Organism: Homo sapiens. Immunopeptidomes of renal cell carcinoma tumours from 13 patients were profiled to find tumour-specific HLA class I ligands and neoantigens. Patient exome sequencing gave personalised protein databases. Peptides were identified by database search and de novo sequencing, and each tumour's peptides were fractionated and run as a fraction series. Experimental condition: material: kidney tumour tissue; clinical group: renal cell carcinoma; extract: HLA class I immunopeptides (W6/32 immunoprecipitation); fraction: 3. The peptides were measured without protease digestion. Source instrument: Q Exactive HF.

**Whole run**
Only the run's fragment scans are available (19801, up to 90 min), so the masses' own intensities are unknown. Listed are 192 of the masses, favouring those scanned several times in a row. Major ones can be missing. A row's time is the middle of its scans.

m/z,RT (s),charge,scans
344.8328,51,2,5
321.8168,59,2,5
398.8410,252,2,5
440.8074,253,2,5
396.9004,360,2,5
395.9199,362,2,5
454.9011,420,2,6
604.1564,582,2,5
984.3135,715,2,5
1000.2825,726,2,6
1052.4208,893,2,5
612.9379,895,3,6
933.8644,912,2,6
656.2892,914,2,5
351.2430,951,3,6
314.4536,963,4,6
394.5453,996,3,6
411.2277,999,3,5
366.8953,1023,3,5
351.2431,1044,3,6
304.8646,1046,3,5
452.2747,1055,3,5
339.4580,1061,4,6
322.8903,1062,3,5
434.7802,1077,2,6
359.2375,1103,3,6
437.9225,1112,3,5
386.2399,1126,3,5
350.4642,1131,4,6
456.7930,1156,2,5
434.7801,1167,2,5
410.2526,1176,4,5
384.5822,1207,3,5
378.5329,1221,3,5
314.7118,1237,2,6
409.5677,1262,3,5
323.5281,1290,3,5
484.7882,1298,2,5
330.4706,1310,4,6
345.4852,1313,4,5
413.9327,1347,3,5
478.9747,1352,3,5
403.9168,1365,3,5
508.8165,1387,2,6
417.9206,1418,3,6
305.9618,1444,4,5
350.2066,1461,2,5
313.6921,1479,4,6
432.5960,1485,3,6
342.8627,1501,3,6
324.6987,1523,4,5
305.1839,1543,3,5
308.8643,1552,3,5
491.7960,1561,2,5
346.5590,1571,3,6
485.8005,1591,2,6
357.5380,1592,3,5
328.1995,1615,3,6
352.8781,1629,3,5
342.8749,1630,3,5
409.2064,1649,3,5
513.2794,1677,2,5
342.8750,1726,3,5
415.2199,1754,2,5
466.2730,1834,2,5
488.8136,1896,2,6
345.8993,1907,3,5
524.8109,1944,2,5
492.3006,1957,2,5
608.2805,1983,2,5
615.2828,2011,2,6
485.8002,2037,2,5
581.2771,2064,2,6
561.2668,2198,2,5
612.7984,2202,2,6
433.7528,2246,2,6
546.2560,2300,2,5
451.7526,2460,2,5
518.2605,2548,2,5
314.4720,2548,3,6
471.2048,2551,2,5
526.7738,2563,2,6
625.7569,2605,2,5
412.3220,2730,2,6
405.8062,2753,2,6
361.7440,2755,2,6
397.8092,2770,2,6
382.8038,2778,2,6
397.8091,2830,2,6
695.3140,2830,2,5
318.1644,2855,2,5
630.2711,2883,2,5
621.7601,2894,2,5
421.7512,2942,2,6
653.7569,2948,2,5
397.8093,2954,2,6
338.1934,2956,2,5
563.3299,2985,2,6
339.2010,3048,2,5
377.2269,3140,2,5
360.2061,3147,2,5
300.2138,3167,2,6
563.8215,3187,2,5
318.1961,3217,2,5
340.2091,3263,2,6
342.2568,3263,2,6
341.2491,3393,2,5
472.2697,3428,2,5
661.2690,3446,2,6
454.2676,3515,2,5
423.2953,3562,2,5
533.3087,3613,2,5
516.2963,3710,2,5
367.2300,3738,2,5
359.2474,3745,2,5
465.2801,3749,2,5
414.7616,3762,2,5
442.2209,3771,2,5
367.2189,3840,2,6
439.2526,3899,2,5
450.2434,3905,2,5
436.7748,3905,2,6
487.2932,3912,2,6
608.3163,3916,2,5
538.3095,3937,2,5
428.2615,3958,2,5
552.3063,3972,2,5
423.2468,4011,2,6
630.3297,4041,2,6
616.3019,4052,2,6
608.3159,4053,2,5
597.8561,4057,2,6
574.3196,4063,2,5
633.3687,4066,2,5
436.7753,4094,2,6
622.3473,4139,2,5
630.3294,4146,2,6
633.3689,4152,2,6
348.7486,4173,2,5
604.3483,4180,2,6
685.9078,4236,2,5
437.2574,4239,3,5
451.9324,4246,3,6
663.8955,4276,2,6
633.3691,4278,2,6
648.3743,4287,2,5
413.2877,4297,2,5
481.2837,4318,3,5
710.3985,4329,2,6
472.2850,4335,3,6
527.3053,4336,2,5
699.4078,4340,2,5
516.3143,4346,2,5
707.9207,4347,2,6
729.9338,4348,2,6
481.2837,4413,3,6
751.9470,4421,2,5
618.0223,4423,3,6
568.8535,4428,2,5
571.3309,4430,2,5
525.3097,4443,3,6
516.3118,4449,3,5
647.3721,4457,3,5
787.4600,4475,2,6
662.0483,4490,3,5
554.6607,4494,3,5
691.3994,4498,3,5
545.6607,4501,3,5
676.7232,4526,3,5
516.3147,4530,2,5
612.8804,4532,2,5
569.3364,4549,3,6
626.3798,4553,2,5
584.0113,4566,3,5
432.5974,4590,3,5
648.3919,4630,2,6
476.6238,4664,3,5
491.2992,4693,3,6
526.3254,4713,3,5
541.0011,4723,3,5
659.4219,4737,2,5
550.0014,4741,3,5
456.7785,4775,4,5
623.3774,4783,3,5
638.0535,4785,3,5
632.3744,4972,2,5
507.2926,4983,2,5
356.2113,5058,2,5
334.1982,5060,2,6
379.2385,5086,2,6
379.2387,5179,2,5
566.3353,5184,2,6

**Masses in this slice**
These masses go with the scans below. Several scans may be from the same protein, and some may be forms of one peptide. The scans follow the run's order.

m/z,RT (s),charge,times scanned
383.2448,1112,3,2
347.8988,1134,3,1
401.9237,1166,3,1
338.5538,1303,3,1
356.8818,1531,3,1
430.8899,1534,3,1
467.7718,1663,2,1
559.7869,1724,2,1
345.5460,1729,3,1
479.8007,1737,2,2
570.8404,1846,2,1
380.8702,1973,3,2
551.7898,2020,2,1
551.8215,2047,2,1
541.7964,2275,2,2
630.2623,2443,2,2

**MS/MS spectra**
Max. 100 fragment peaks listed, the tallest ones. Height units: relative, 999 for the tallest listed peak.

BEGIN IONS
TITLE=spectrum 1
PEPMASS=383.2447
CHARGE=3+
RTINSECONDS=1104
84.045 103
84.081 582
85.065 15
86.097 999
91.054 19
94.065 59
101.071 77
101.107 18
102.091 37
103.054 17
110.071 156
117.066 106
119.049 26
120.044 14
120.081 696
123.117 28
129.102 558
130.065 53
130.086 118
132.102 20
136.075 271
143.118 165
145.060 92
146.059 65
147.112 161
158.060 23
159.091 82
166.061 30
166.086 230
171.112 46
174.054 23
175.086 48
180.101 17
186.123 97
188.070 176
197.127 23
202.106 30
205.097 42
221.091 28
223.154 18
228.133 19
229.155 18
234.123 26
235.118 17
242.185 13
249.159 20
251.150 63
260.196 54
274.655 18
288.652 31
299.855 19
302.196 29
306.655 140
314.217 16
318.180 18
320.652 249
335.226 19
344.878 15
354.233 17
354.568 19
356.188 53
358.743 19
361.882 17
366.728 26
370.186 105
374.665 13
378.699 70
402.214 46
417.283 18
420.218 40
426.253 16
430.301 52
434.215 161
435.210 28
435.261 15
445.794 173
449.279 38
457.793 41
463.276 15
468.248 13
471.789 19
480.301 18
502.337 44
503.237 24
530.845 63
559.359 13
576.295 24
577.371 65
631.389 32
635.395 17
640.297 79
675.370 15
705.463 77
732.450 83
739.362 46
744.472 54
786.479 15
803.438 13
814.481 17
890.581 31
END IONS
Assignments: 147.112 = y(1), 260.196 = y(2), 430.301 = y(4), 577.371 = y(5), 705.463 = y(6), 417.283 = y(7)^2, 890.581 = y(8), 445.794 = y(8)^2, 502.337 = y(9)^2, 335.226 = y(9)^3, 530.845 = y(10)^2, 354.233 = y(10)^3, 145.060 = b(2), 129.102 = y(1)-H2O, 130.086 = y(1)-NH3, 242.185 = y(2)-H2O, 117.066 = a(2), 228.133 = internal GIG, 314.217 = internal GKK, 318.180 = internal FGL, 84.081 = immonium K-NH3, 86.097 = immonium L/I, 101.107 = immonium K, 120.081 = immonium F, 354.568 = y(10)^3+i
Possible peptides:
1. SGIGKKFGLLK [99%]

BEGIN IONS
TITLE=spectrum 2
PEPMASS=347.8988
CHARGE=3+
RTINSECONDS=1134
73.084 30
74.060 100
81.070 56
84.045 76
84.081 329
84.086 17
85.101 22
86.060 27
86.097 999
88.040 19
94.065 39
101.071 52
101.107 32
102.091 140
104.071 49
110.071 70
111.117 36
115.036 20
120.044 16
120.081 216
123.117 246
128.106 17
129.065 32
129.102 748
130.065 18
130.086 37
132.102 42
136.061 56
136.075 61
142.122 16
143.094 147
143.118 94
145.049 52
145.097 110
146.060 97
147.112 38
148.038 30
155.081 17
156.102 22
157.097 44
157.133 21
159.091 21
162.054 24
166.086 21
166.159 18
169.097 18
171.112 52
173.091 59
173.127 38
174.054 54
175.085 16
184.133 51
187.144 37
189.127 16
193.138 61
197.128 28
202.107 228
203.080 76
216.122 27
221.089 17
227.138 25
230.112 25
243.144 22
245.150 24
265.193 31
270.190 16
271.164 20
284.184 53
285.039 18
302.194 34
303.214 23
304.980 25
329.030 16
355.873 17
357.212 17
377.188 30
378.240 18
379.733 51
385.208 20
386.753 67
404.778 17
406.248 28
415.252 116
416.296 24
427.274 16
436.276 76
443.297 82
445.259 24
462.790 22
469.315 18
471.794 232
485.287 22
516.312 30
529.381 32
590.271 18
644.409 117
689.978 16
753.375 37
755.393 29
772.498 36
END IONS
Assignments: 147.112 = y(1), 74.060 = y(1)^2, 303.214 = y(2), 416.296 = y(3), 529.381 = y(4), 265.193 = y(4)^2, 644.409 = y(5), 772.498 = y(6), 386.753 = y(6)^2, 171.112 = b(2), 129.102 = y(1)-H2O, 130.086 = y(1)-NH3, 378.240 = y(6)-NH3^2, 427.274 = y(7)-H2O^2, 143.118 = a(2), 357.212 = internal KDL, 84.081 = immonium K-NH3, 86.097 = immonium L/I, 88.040 = immonium D, 101.107 = immonium K
Possible peptides:
1. VAVKDLIRK [99%]

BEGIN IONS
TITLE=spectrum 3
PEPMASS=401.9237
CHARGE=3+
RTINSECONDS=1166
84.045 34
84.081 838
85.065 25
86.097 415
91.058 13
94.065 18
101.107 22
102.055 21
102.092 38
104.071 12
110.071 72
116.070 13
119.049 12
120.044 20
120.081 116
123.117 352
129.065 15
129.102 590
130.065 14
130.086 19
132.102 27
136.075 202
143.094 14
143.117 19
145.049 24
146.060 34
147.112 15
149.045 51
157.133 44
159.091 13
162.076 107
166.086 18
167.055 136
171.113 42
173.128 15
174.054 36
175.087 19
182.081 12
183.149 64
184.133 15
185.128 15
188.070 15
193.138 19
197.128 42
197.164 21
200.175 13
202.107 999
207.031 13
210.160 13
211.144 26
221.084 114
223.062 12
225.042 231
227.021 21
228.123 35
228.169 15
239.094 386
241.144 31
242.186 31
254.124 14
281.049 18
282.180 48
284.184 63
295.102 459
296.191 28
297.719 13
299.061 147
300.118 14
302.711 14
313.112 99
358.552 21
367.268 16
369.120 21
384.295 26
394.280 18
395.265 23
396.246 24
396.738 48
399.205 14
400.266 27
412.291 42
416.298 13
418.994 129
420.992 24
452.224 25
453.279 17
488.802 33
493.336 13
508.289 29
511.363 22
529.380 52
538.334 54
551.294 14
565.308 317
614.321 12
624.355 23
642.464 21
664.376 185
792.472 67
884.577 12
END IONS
Assignments: 132.102 = y(1), 508.289 = y(4), 565.308 = y(5), 664.376 = y(6), 792.472 = y(7), 396.738 = y(7)^2, 453.279 = y(8)^2, 488.802 = y(9)^2, 538.334 = y(10)^2, 228.169 = b(2), 412.291 = b(4), 210.160 = b(2)-H2O, 211.144 = b(2)-NH3, 282.180 = b(3)-NH3, 394.280 = b(4)-H2O, 395.265 = b(4)-NH3, 101.107 = a(1), 200.175 = a(2), 384.295 = a(4), 396.246 = prec-NH3^3, 84.081 = immonium K-NH3, 86.097 = immonium L/I, 136.075 = immonium Y
Possible peptides:
1. KVAIKVGGRYL [99%]

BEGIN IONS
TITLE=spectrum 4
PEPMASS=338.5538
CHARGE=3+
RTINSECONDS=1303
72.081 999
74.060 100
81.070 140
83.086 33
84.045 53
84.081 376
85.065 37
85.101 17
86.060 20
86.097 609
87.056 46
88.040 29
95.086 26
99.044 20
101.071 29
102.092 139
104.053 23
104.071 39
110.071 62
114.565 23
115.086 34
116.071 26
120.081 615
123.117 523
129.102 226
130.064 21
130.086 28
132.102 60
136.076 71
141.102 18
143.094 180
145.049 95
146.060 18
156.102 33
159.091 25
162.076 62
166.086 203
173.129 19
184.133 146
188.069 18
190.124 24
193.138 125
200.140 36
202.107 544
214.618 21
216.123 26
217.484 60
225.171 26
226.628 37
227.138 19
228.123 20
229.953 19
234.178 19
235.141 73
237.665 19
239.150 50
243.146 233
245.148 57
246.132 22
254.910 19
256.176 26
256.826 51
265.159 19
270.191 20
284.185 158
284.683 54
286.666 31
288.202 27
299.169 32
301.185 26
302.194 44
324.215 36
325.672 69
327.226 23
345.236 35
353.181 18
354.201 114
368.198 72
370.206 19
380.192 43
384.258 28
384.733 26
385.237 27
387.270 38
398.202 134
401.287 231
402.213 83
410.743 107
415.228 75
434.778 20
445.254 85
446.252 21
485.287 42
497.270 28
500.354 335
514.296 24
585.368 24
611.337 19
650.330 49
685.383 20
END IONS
Assignments: 132.102 = y(1), 401.287 = y(3), 500.354 = y(4), 200.140 = b(2), 301.185 = b(3), 415.228 = b(4), 514.296 = b(5), 385.237 = b(7)^2, 384.258 = y(3)-NH3, 398.202 = b(4)-NH3, 497.270 = b(5)-NH3, 72.081 = immonium V, 74.060 = immonium T, 84.081 = immonium K-NH3, 86.097 = immonium L/I, 87.056 = immonium N
Possible peptides:
1. KATNVVRLL [99%]

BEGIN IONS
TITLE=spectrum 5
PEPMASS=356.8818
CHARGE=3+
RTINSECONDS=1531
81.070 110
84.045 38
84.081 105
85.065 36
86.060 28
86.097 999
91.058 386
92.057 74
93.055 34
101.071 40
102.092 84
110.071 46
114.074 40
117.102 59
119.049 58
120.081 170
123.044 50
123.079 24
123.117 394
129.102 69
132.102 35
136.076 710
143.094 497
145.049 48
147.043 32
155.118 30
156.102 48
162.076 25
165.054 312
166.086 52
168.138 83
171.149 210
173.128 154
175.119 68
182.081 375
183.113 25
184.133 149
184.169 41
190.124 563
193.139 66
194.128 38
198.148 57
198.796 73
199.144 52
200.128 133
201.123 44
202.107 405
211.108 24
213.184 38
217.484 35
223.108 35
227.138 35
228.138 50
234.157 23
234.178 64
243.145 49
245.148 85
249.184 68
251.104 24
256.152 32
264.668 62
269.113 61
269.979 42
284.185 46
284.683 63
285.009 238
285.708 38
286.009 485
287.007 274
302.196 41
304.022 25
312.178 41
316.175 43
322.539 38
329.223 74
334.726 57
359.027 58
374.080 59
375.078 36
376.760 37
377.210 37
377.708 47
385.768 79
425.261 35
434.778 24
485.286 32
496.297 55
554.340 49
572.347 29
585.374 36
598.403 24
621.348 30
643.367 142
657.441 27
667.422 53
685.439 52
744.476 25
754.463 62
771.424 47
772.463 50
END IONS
Assignments: 175.119 = y(1), 312.178 = y(2), 425.261 = y(3), 496.297 = y(4), 643.367 = y(5), 771.424 = y(6), 485.286 = y(8)^2, 199.144 = b(2), 377.708 = y(6)-NH3^2, 171.149 = a(2), 84.045 = immonium Q-NH3, 86.097 = immonium L/I, 101.071 = immonium Q, 110.071 = immonium H, 120.081 = immonium F
Possible peptides:
1. VVVQFAIHR [99%]

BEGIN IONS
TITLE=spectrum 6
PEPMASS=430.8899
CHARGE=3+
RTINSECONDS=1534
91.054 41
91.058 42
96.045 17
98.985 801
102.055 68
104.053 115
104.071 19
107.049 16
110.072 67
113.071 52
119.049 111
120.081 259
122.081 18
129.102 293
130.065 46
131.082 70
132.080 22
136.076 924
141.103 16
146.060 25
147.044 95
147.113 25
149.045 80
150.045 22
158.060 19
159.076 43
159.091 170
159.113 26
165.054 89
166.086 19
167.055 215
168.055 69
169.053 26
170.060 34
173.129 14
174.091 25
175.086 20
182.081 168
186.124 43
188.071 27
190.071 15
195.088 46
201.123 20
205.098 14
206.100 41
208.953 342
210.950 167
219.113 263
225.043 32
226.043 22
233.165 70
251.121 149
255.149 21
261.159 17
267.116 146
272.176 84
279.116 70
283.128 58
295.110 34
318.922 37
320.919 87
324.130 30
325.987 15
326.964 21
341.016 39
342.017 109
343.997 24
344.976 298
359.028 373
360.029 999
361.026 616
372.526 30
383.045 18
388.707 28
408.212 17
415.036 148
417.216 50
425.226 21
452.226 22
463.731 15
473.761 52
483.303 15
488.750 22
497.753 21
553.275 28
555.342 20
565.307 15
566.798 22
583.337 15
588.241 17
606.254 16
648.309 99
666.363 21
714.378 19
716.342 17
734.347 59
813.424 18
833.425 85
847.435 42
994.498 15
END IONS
Assignments: 205.098 = y(1), 648.309 = y(5), 388.707 = y(6)^2, 833.425 = y(7), 417.216 = y(7)^2, 473.761 = y(8)^2, 566.798 = y(9)^2, 159.076 = b(2), 408.212 = y(7)-H2O^2, 131.082 = a(2), 102.055 = immonium E, 159.091 = immonium W
Possible peptides:
1. GTWIGKGTERW [90%]

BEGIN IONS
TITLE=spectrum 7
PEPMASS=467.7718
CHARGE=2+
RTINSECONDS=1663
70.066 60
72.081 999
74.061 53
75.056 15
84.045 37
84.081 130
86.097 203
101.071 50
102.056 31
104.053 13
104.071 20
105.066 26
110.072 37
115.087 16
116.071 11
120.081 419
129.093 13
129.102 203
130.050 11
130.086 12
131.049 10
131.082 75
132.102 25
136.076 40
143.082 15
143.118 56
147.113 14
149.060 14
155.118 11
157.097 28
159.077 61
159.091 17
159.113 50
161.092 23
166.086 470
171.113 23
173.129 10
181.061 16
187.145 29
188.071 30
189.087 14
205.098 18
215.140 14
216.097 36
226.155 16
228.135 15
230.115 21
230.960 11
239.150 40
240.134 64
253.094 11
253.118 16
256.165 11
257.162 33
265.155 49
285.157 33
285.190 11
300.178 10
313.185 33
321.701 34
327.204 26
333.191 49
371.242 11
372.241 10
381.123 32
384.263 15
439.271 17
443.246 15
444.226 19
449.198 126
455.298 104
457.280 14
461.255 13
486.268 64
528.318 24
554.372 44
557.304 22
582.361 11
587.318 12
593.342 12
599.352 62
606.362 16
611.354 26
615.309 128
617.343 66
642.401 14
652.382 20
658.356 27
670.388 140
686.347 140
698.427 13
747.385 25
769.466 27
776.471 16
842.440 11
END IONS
Assignments: 166.086 = y(1), 265.155 = y(2), 216.097 = b(2), 457.280 = b(4), 528.318 = b(5), 599.352 = b(6), 300.178 = b(6)^2, 670.388 = b(7), 769.466 = b(8), 439.271 = b(4)-H2O, 652.382 = b(7)-H2O, 642.401 = a(7), 115.087 = internal AA-CO, 143.082 = internal AA, 143.118 = internal AV-CO, 171.113 = internal AV, 256.165 = internal LAA, 257.162 = internal QK, 313.185 = internal AAAV, 327.204 = internal LAAA, 384.263 = internal KLAA, 72.081 = immonium V, 84.045 = immonium Q-NH3, 84.081 = immonium K-NH3, 86.097 = immonium L/I, 101.071 = immonium Q, 120.081 = immonium F
Possible peptides:
1. SQKLAAAVF [99%]

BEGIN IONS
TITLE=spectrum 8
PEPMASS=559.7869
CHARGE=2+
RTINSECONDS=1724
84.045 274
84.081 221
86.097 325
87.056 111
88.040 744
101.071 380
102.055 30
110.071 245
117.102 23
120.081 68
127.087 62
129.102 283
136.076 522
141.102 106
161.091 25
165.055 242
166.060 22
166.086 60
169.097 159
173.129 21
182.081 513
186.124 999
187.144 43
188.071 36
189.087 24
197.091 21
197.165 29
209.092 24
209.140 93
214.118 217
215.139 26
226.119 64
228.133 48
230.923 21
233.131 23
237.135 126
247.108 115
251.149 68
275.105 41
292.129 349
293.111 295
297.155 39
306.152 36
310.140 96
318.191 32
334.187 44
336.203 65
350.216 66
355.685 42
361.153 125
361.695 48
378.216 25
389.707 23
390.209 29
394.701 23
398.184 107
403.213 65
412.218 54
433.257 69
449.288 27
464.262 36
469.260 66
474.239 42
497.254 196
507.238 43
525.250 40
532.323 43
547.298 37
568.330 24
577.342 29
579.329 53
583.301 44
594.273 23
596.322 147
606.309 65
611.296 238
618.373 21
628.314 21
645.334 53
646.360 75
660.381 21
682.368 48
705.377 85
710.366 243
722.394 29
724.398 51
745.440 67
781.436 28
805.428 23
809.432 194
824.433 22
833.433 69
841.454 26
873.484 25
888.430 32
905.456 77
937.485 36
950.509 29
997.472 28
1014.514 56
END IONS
Assignments: 182.081 = y(1), 310.140 = y(2), 645.334 = y(5), 905.456 = y(7), 214.118 = b(2), 361.153 = b(3), 474.239 = b(4), 611.296 = b(5), 306.152 = b(5)^2, 710.366 = b(6), 355.685 = b(6)^2, 809.432 = b(7), 937.485 = b(8), 292.129 = y(2)-H2O, 293.111 = y(2)-NH3, 628.314 = y(5)-NH3, 841.454 = y(7)-CH4SO, 888.430 = y(7)-NH3, 197.091 = b(2)-NH3, 297.155 = b(3)-CH4SO, 547.298 = b(5)-CH4SO, 594.273 = b(5)-NH3, 646.360 = b(6)-CH4SO, 745.440 = b(7)-CH4SO, 873.484 = b(8)-CH4SO, 87.056 = a(1), 186.124 = a(2), 583.301 = a(5), 682.368 = a(6), 781.436 = a(7), 209.140 = internal HV-CO, 228.133 = internal VQ, 237.135 = internal HV, 247.108 = internal VM(ox), 251.149 = internal IH, 336.203 = internal HVV, 350.216 = internal IHV, 398.184 = internal M(ox)IH, 449.288 = internal IHVV, 464.262 = internal HVVQ, 497.254 = internal VM(ox)IH, 84.045 = immonium Q-NH3, 86.097 = immonium L/I, 101.071 = immonium Q, 110.071 = immonium H, 136.076 = immonium Y
Possible peptides:
1. NVM(ox)IHVVQY [99%]

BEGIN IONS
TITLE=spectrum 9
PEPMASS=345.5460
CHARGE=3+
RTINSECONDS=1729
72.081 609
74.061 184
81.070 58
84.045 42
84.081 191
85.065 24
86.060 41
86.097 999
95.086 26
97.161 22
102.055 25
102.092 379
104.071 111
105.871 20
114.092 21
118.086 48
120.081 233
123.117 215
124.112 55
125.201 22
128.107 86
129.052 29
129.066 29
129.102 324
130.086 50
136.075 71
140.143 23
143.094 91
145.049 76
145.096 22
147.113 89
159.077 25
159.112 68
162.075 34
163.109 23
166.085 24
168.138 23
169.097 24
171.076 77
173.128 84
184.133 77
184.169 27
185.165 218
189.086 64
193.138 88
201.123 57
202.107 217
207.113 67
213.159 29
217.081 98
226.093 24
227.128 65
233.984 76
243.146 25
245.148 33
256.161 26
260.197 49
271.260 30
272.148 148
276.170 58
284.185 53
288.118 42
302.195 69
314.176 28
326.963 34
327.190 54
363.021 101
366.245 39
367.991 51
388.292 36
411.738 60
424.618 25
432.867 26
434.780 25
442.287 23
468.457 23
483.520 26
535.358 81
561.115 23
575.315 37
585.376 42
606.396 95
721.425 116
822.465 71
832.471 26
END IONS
Assignments: 147.113 = y(1), 74.061 = y(1)^2, 260.197 = y(2), 388.292 = y(3), 535.358 = y(4), 606.396 = y(5), 721.425 = y(6), 822.465 = y(7), 411.738 = y(7)^2, 213.159 = b(2), 129.102 = y(1)-H2O, 130.086 = y(1)-NH3, 185.165 = a(2), 173.128 = internal VT-CO, 189.086 = internal TD-CO, 201.123 = internal VT, 217.081 = internal TD, 276.170 = internal FK, 288.118 = internal TDA, 72.081 = immonium V, 84.081 = immonium K-NH3, 86.097 = immonium L/I, 120.081 = immonium F
Possible peptides:
1. LVTDAFKLK [99%]

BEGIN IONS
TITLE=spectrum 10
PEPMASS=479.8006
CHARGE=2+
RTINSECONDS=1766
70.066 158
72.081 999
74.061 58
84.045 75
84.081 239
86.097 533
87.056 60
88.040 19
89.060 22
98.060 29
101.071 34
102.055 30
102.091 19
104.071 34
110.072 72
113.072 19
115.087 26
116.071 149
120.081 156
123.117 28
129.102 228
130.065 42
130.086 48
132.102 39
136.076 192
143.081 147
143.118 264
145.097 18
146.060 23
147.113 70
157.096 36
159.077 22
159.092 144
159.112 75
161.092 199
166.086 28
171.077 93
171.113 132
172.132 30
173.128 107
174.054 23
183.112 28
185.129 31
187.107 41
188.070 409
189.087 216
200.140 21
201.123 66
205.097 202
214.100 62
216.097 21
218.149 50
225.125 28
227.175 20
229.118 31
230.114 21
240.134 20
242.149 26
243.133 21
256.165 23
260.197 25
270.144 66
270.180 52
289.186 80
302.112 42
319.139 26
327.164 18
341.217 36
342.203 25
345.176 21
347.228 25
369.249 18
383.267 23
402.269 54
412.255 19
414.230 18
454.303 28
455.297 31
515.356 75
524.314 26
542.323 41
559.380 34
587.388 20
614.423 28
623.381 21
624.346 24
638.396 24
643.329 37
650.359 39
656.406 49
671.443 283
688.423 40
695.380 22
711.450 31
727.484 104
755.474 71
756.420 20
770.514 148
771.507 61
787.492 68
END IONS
Assignments: 147.113 = y(1), 218.149 = y(2), 289.186 = y(3), 402.269 = y(4), 515.356 = y(5), 614.423 = y(6), 671.443 = y(7), 770.514 = y(8), 189.087 = b(2), 345.176 = b(4), 129.102 = y(1)-H2O, 130.086 = y(1)-NH3, 200.140 = y(2)-H2O, 201.123 = y(2)-NH3, 171.077 = b(2)-H2O, 270.144 = b(3)-H2O, 327.164 = b(4)-H2O, 161.092 = a(2), 256.165 = internal VGV, 270.180 = internal GVL, 369.249 = internal VGVL, 383.267 = internal GVLL, 72.081 = immonium V, 74.061 = immonium T, 84.081 = immonium K-NH3, 86.097 = immonium L/I, 771.507 = y(8)+i
Possible peptides:
1. STVGVLLAAK [99%]

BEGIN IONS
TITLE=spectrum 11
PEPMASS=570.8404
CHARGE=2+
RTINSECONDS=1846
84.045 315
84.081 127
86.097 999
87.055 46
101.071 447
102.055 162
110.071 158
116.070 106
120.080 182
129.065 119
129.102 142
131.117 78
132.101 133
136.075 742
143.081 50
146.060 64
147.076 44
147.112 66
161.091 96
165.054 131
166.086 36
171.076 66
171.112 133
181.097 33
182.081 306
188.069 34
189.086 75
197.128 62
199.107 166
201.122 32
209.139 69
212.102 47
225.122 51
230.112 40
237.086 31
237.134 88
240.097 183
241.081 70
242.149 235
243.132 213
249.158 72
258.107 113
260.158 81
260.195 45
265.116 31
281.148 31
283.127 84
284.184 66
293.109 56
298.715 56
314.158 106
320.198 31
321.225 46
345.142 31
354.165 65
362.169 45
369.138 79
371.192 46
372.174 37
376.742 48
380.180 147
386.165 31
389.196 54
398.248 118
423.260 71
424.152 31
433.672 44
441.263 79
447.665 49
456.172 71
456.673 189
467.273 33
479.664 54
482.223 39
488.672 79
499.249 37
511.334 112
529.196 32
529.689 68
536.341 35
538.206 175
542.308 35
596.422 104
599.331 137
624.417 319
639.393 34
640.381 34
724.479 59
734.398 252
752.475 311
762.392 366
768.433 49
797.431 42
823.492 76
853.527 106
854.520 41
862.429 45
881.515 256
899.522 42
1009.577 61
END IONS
Assignments: 132.101 = y(1), 260.158 = y(2), 389.196 = y(3), 899.522 = y(7), 242.149 = b(2), 398.248 = b(3), 511.334 = b(4), 624.417 = b(5), 752.475 = b(6), 376.742 = b(6)^2, 881.515 = b(7), 441.263 = b(7)^2, 1009.577 = b(8), 243.132 = y(2)-NH3, 371.192 = y(3)-H2O, 372.174 = y(3)-NH3, 499.249 = y(4)-H2O, 225.122 = b(2)-NH3, 596.422 = a(5), 724.479 = a(6), 853.527 = a(7), 386.165 = internal QEQ, 84.045 = immonium E-H2O, 86.097 = immonium L/I, 101.071 = immonium Q, 102.055 = immonium E, 854.520 = a(7)+i
Possible peptides:
1. LQRLIQEQL [50%]
2. LQRLLQEQL [50%]
The I/L forms fit the peaks equally well.

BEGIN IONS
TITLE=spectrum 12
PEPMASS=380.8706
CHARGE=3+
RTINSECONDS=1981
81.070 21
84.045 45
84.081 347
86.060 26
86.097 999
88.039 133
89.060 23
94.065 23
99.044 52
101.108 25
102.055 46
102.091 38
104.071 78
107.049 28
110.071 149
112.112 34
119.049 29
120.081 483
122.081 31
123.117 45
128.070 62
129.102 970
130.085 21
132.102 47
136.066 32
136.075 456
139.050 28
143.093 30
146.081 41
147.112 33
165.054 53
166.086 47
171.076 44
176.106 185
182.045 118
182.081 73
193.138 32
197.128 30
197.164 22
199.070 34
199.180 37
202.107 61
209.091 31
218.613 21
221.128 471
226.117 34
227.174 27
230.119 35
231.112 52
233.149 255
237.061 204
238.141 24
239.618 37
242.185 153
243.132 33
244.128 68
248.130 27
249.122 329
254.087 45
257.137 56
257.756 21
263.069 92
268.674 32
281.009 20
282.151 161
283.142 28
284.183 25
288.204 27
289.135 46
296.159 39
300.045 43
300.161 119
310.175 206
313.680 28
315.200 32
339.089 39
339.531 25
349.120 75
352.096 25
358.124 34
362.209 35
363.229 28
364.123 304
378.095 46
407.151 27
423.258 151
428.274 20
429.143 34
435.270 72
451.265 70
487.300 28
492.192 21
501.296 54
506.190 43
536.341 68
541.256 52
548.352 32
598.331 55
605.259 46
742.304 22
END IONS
Assignments: 182.081 = y(1), 310.175 = y(2), 423.258 = y(3), 536.341 = y(4), 268.674 = y(4)^2, 263.069 = b(2), 378.095 = b(3), 506.190 = b(4), 605.259 = b(5), 199.070 = b(2)-CH4SO, 541.256 = b(5)-CH4SO, 88.039 = a(1), 84.081 = immonium K-NH3, 86.097 = immonium L/I, 101.108 = immonium K, 136.075 = immonium Y
Possible peptides:
1. DM(ox)DKVLLKY [99%]

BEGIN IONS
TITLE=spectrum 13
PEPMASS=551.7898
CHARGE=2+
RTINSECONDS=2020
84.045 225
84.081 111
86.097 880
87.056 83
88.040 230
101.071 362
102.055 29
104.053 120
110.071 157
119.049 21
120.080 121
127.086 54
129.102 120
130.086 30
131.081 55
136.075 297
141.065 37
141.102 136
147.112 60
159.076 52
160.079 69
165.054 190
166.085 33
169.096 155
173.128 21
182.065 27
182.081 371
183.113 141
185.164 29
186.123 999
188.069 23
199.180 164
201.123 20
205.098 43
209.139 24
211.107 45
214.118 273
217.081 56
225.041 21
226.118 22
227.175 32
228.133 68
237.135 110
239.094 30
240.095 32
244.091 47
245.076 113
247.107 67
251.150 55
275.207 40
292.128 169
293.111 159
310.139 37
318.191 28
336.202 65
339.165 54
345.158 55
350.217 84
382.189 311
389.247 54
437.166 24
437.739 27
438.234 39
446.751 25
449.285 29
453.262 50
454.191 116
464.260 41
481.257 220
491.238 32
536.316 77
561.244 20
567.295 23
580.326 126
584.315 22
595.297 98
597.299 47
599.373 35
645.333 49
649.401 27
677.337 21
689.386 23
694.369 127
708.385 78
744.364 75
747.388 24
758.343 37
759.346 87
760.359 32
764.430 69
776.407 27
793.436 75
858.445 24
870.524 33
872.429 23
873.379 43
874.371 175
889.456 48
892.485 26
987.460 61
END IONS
Relative to scan 8, this peptide measures about 15.99 Da lighter. Recurring here: that scan's b(2), y(1), y(2) and y(5). Moved by the same mass: scan 8's b(3) to 345.158, b(5) to 595.297, b(6) to 694.369, b(7) to 793.436, y(7) to 889.456.
Assignments: 182.081 = y(1), 310.139 = y(2), 645.333 = y(5), 889.456 = y(7), 214.118 = b(2), 345.158 = b(3), 595.297 = b(5), 694.369 = b(6), 793.436 = b(7), 292.128 = y(2)-H2O, 293.111 = y(2)-NH3, 872.429 = y(7)-NH3, 677.337 = b(6)-NH3, 776.407 = b(7)-NH3, 87.056 = a(1), 186.123 = a(2), 209.139 = internal HV-CO, 228.133 = internal VQ, 237.135 = internal HV, 251.150 = internal IH, 336.202 = internal HVV, 350.217 = internal IHV, 382.189 = internal MIH, 449.285 = internal IHVV, 464.260 = internal HVVQ, 481.257 = internal VMIH, 84.045 = immonium Q-NH3, 86.097 = immonium L/I, 101.071 = immonium Q, 104.053 = immonium M, 110.071 = immonium H, 136.075 = immonium Y
Possible peptides:
1. NVMIHVVQY [99%]

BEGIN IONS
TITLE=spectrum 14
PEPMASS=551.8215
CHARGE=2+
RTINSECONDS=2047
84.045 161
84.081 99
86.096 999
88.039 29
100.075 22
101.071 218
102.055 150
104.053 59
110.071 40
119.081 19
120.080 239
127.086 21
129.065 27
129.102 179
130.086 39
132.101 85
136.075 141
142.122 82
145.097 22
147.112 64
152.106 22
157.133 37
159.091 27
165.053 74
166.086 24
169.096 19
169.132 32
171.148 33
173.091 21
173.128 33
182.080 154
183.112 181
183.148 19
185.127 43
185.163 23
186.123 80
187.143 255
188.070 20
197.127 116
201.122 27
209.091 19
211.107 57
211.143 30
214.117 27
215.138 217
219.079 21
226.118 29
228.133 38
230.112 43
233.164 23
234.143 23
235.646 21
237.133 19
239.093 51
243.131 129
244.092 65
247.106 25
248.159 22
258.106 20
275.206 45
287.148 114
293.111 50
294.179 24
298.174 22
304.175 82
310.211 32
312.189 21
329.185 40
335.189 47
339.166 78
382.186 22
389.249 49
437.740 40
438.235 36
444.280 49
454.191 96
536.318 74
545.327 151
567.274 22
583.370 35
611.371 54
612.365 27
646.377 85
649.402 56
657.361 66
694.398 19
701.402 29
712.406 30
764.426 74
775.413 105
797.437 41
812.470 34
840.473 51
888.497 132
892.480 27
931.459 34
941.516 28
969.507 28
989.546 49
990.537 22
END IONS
Assignments: 147.112 = y(1), 234.143 = y(2), 335.189 = y(3), 545.327 = y(5), 646.377 = y(6), 775.413 = y(7), 888.497 = y(8), 989.546 = y(9), 215.138 = b(2), 129.102 = y(1)-H2O, 130.086 = y(1)-NH3, 197.127 = b(2)-H2O, 310.211 = b(3)-H2O, 187.143 = a(2), 294.179 = internal TPL-H2O, 312.189 = internal TPL, 84.045 = immonium E-H2O, 84.081 = immonium K-NH3, 86.096 = immonium L/I, 102.055 = immonium E, 990.537 = y(9)+i
Possible peptides:
1. LTLETPLTSK [99%]

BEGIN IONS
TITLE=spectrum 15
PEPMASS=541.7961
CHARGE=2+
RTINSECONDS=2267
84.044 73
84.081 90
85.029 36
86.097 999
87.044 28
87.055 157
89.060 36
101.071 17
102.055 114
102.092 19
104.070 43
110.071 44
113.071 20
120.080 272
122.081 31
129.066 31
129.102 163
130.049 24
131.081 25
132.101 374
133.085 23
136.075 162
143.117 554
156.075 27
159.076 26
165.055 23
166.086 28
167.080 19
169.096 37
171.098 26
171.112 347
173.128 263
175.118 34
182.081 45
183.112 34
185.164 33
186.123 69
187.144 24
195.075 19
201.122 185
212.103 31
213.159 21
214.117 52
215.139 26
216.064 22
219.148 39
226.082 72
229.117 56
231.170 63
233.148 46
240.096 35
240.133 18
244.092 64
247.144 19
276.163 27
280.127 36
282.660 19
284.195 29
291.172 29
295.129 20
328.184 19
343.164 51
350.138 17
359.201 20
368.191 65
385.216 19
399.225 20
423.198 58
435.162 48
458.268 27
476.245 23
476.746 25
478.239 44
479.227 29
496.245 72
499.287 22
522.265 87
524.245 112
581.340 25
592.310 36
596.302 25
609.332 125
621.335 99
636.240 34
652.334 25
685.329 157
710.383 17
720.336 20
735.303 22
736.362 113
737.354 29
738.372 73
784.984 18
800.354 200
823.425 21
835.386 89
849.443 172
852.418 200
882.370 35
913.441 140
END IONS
Assignments: 132.101 = y(1), 231.170 = y(2), 240.096 = b(2), 368.191 = b(3), 496.245 = b(4), 609.332 = b(5), 738.372 = b(6), 852.418 = b(7), 476.245 = b(8)^2, 213.159 = y(2)-H2O, 328.184 = y(3)-NH3, 478.239 = b(4)-H2O, 479.227 = b(4)-NH3, 592.310 = b(5)-NH3, 835.386 = b(7)-NH3, 84.044 = a(1), 212.103 = a(2), 581.340 = a(5), 710.383 = a(6), 343.164 = internal ENV, 385.216 = internal QKQ, 499.287 = internal KQIE, 84.081 = immonium K-NH3, 86.097 = immonium L/I, 87.055 = immonium N, 101.071 = immonium Q, 102.055 = immonium E, 476.746 = b(8)^2+i
Possible peptides:
1. (pyro)-QQKQIENVL [99%]

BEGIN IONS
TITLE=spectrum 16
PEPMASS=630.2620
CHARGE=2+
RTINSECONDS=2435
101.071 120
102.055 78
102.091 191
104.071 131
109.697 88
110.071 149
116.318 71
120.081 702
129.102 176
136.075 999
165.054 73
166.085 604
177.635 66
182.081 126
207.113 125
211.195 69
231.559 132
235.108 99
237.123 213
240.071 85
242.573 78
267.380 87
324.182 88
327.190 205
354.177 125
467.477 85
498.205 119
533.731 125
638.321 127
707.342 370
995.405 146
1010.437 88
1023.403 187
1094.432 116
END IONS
Assignments: no assignments
Possible peptides: no peptide assigned

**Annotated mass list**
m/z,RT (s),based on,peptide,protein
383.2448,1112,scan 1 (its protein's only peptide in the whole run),SGIGKKFGLLK,ADIRF (rests on one peptide)
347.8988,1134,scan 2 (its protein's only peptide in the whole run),VAVKDLIRK,SORL1 (rests on one peptide)
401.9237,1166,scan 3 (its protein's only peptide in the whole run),KVAIKVGGRYL,FSCN1 (rests on one peptide)
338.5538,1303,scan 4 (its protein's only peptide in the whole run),KATNVVRLL,UGGT2 (rests on one peptide)
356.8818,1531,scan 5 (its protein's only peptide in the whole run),VVVQFAIHR,ABHD16A (rests on one peptide)
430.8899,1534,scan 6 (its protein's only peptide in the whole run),GTWIGKGTERW,UBE2O (rests on one peptide)
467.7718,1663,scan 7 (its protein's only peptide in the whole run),SQKLAAAVF,ATAD1 (rests on one peptide)
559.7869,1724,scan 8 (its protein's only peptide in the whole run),NVM(ox)IHVVQY,SRD5A3 (rests on one peptide)
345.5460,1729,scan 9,LVTDAFKLK,ACSL4 (or a close relative)
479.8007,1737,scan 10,STVGVLLAAK,SEC31A
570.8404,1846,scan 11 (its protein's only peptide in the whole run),LQRLIQEQL (I or L uncertain),AMOTL1 (or a close relative) (rests on one peptide)
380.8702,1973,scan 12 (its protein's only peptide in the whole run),DM(ox)DKVLLKY,MEF2A (or a close relative) (rests on one peptide)
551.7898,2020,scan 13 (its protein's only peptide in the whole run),NVMIHVVQY,SRD5A3 (rests on one peptide)
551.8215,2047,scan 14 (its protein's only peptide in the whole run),LTLETPLTSK,GPR4 (rests on one peptide)
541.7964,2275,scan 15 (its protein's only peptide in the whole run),(pyro)-QQKQIENVL,EIF2S2 (rests on one peptide)
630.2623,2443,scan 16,not assigned,-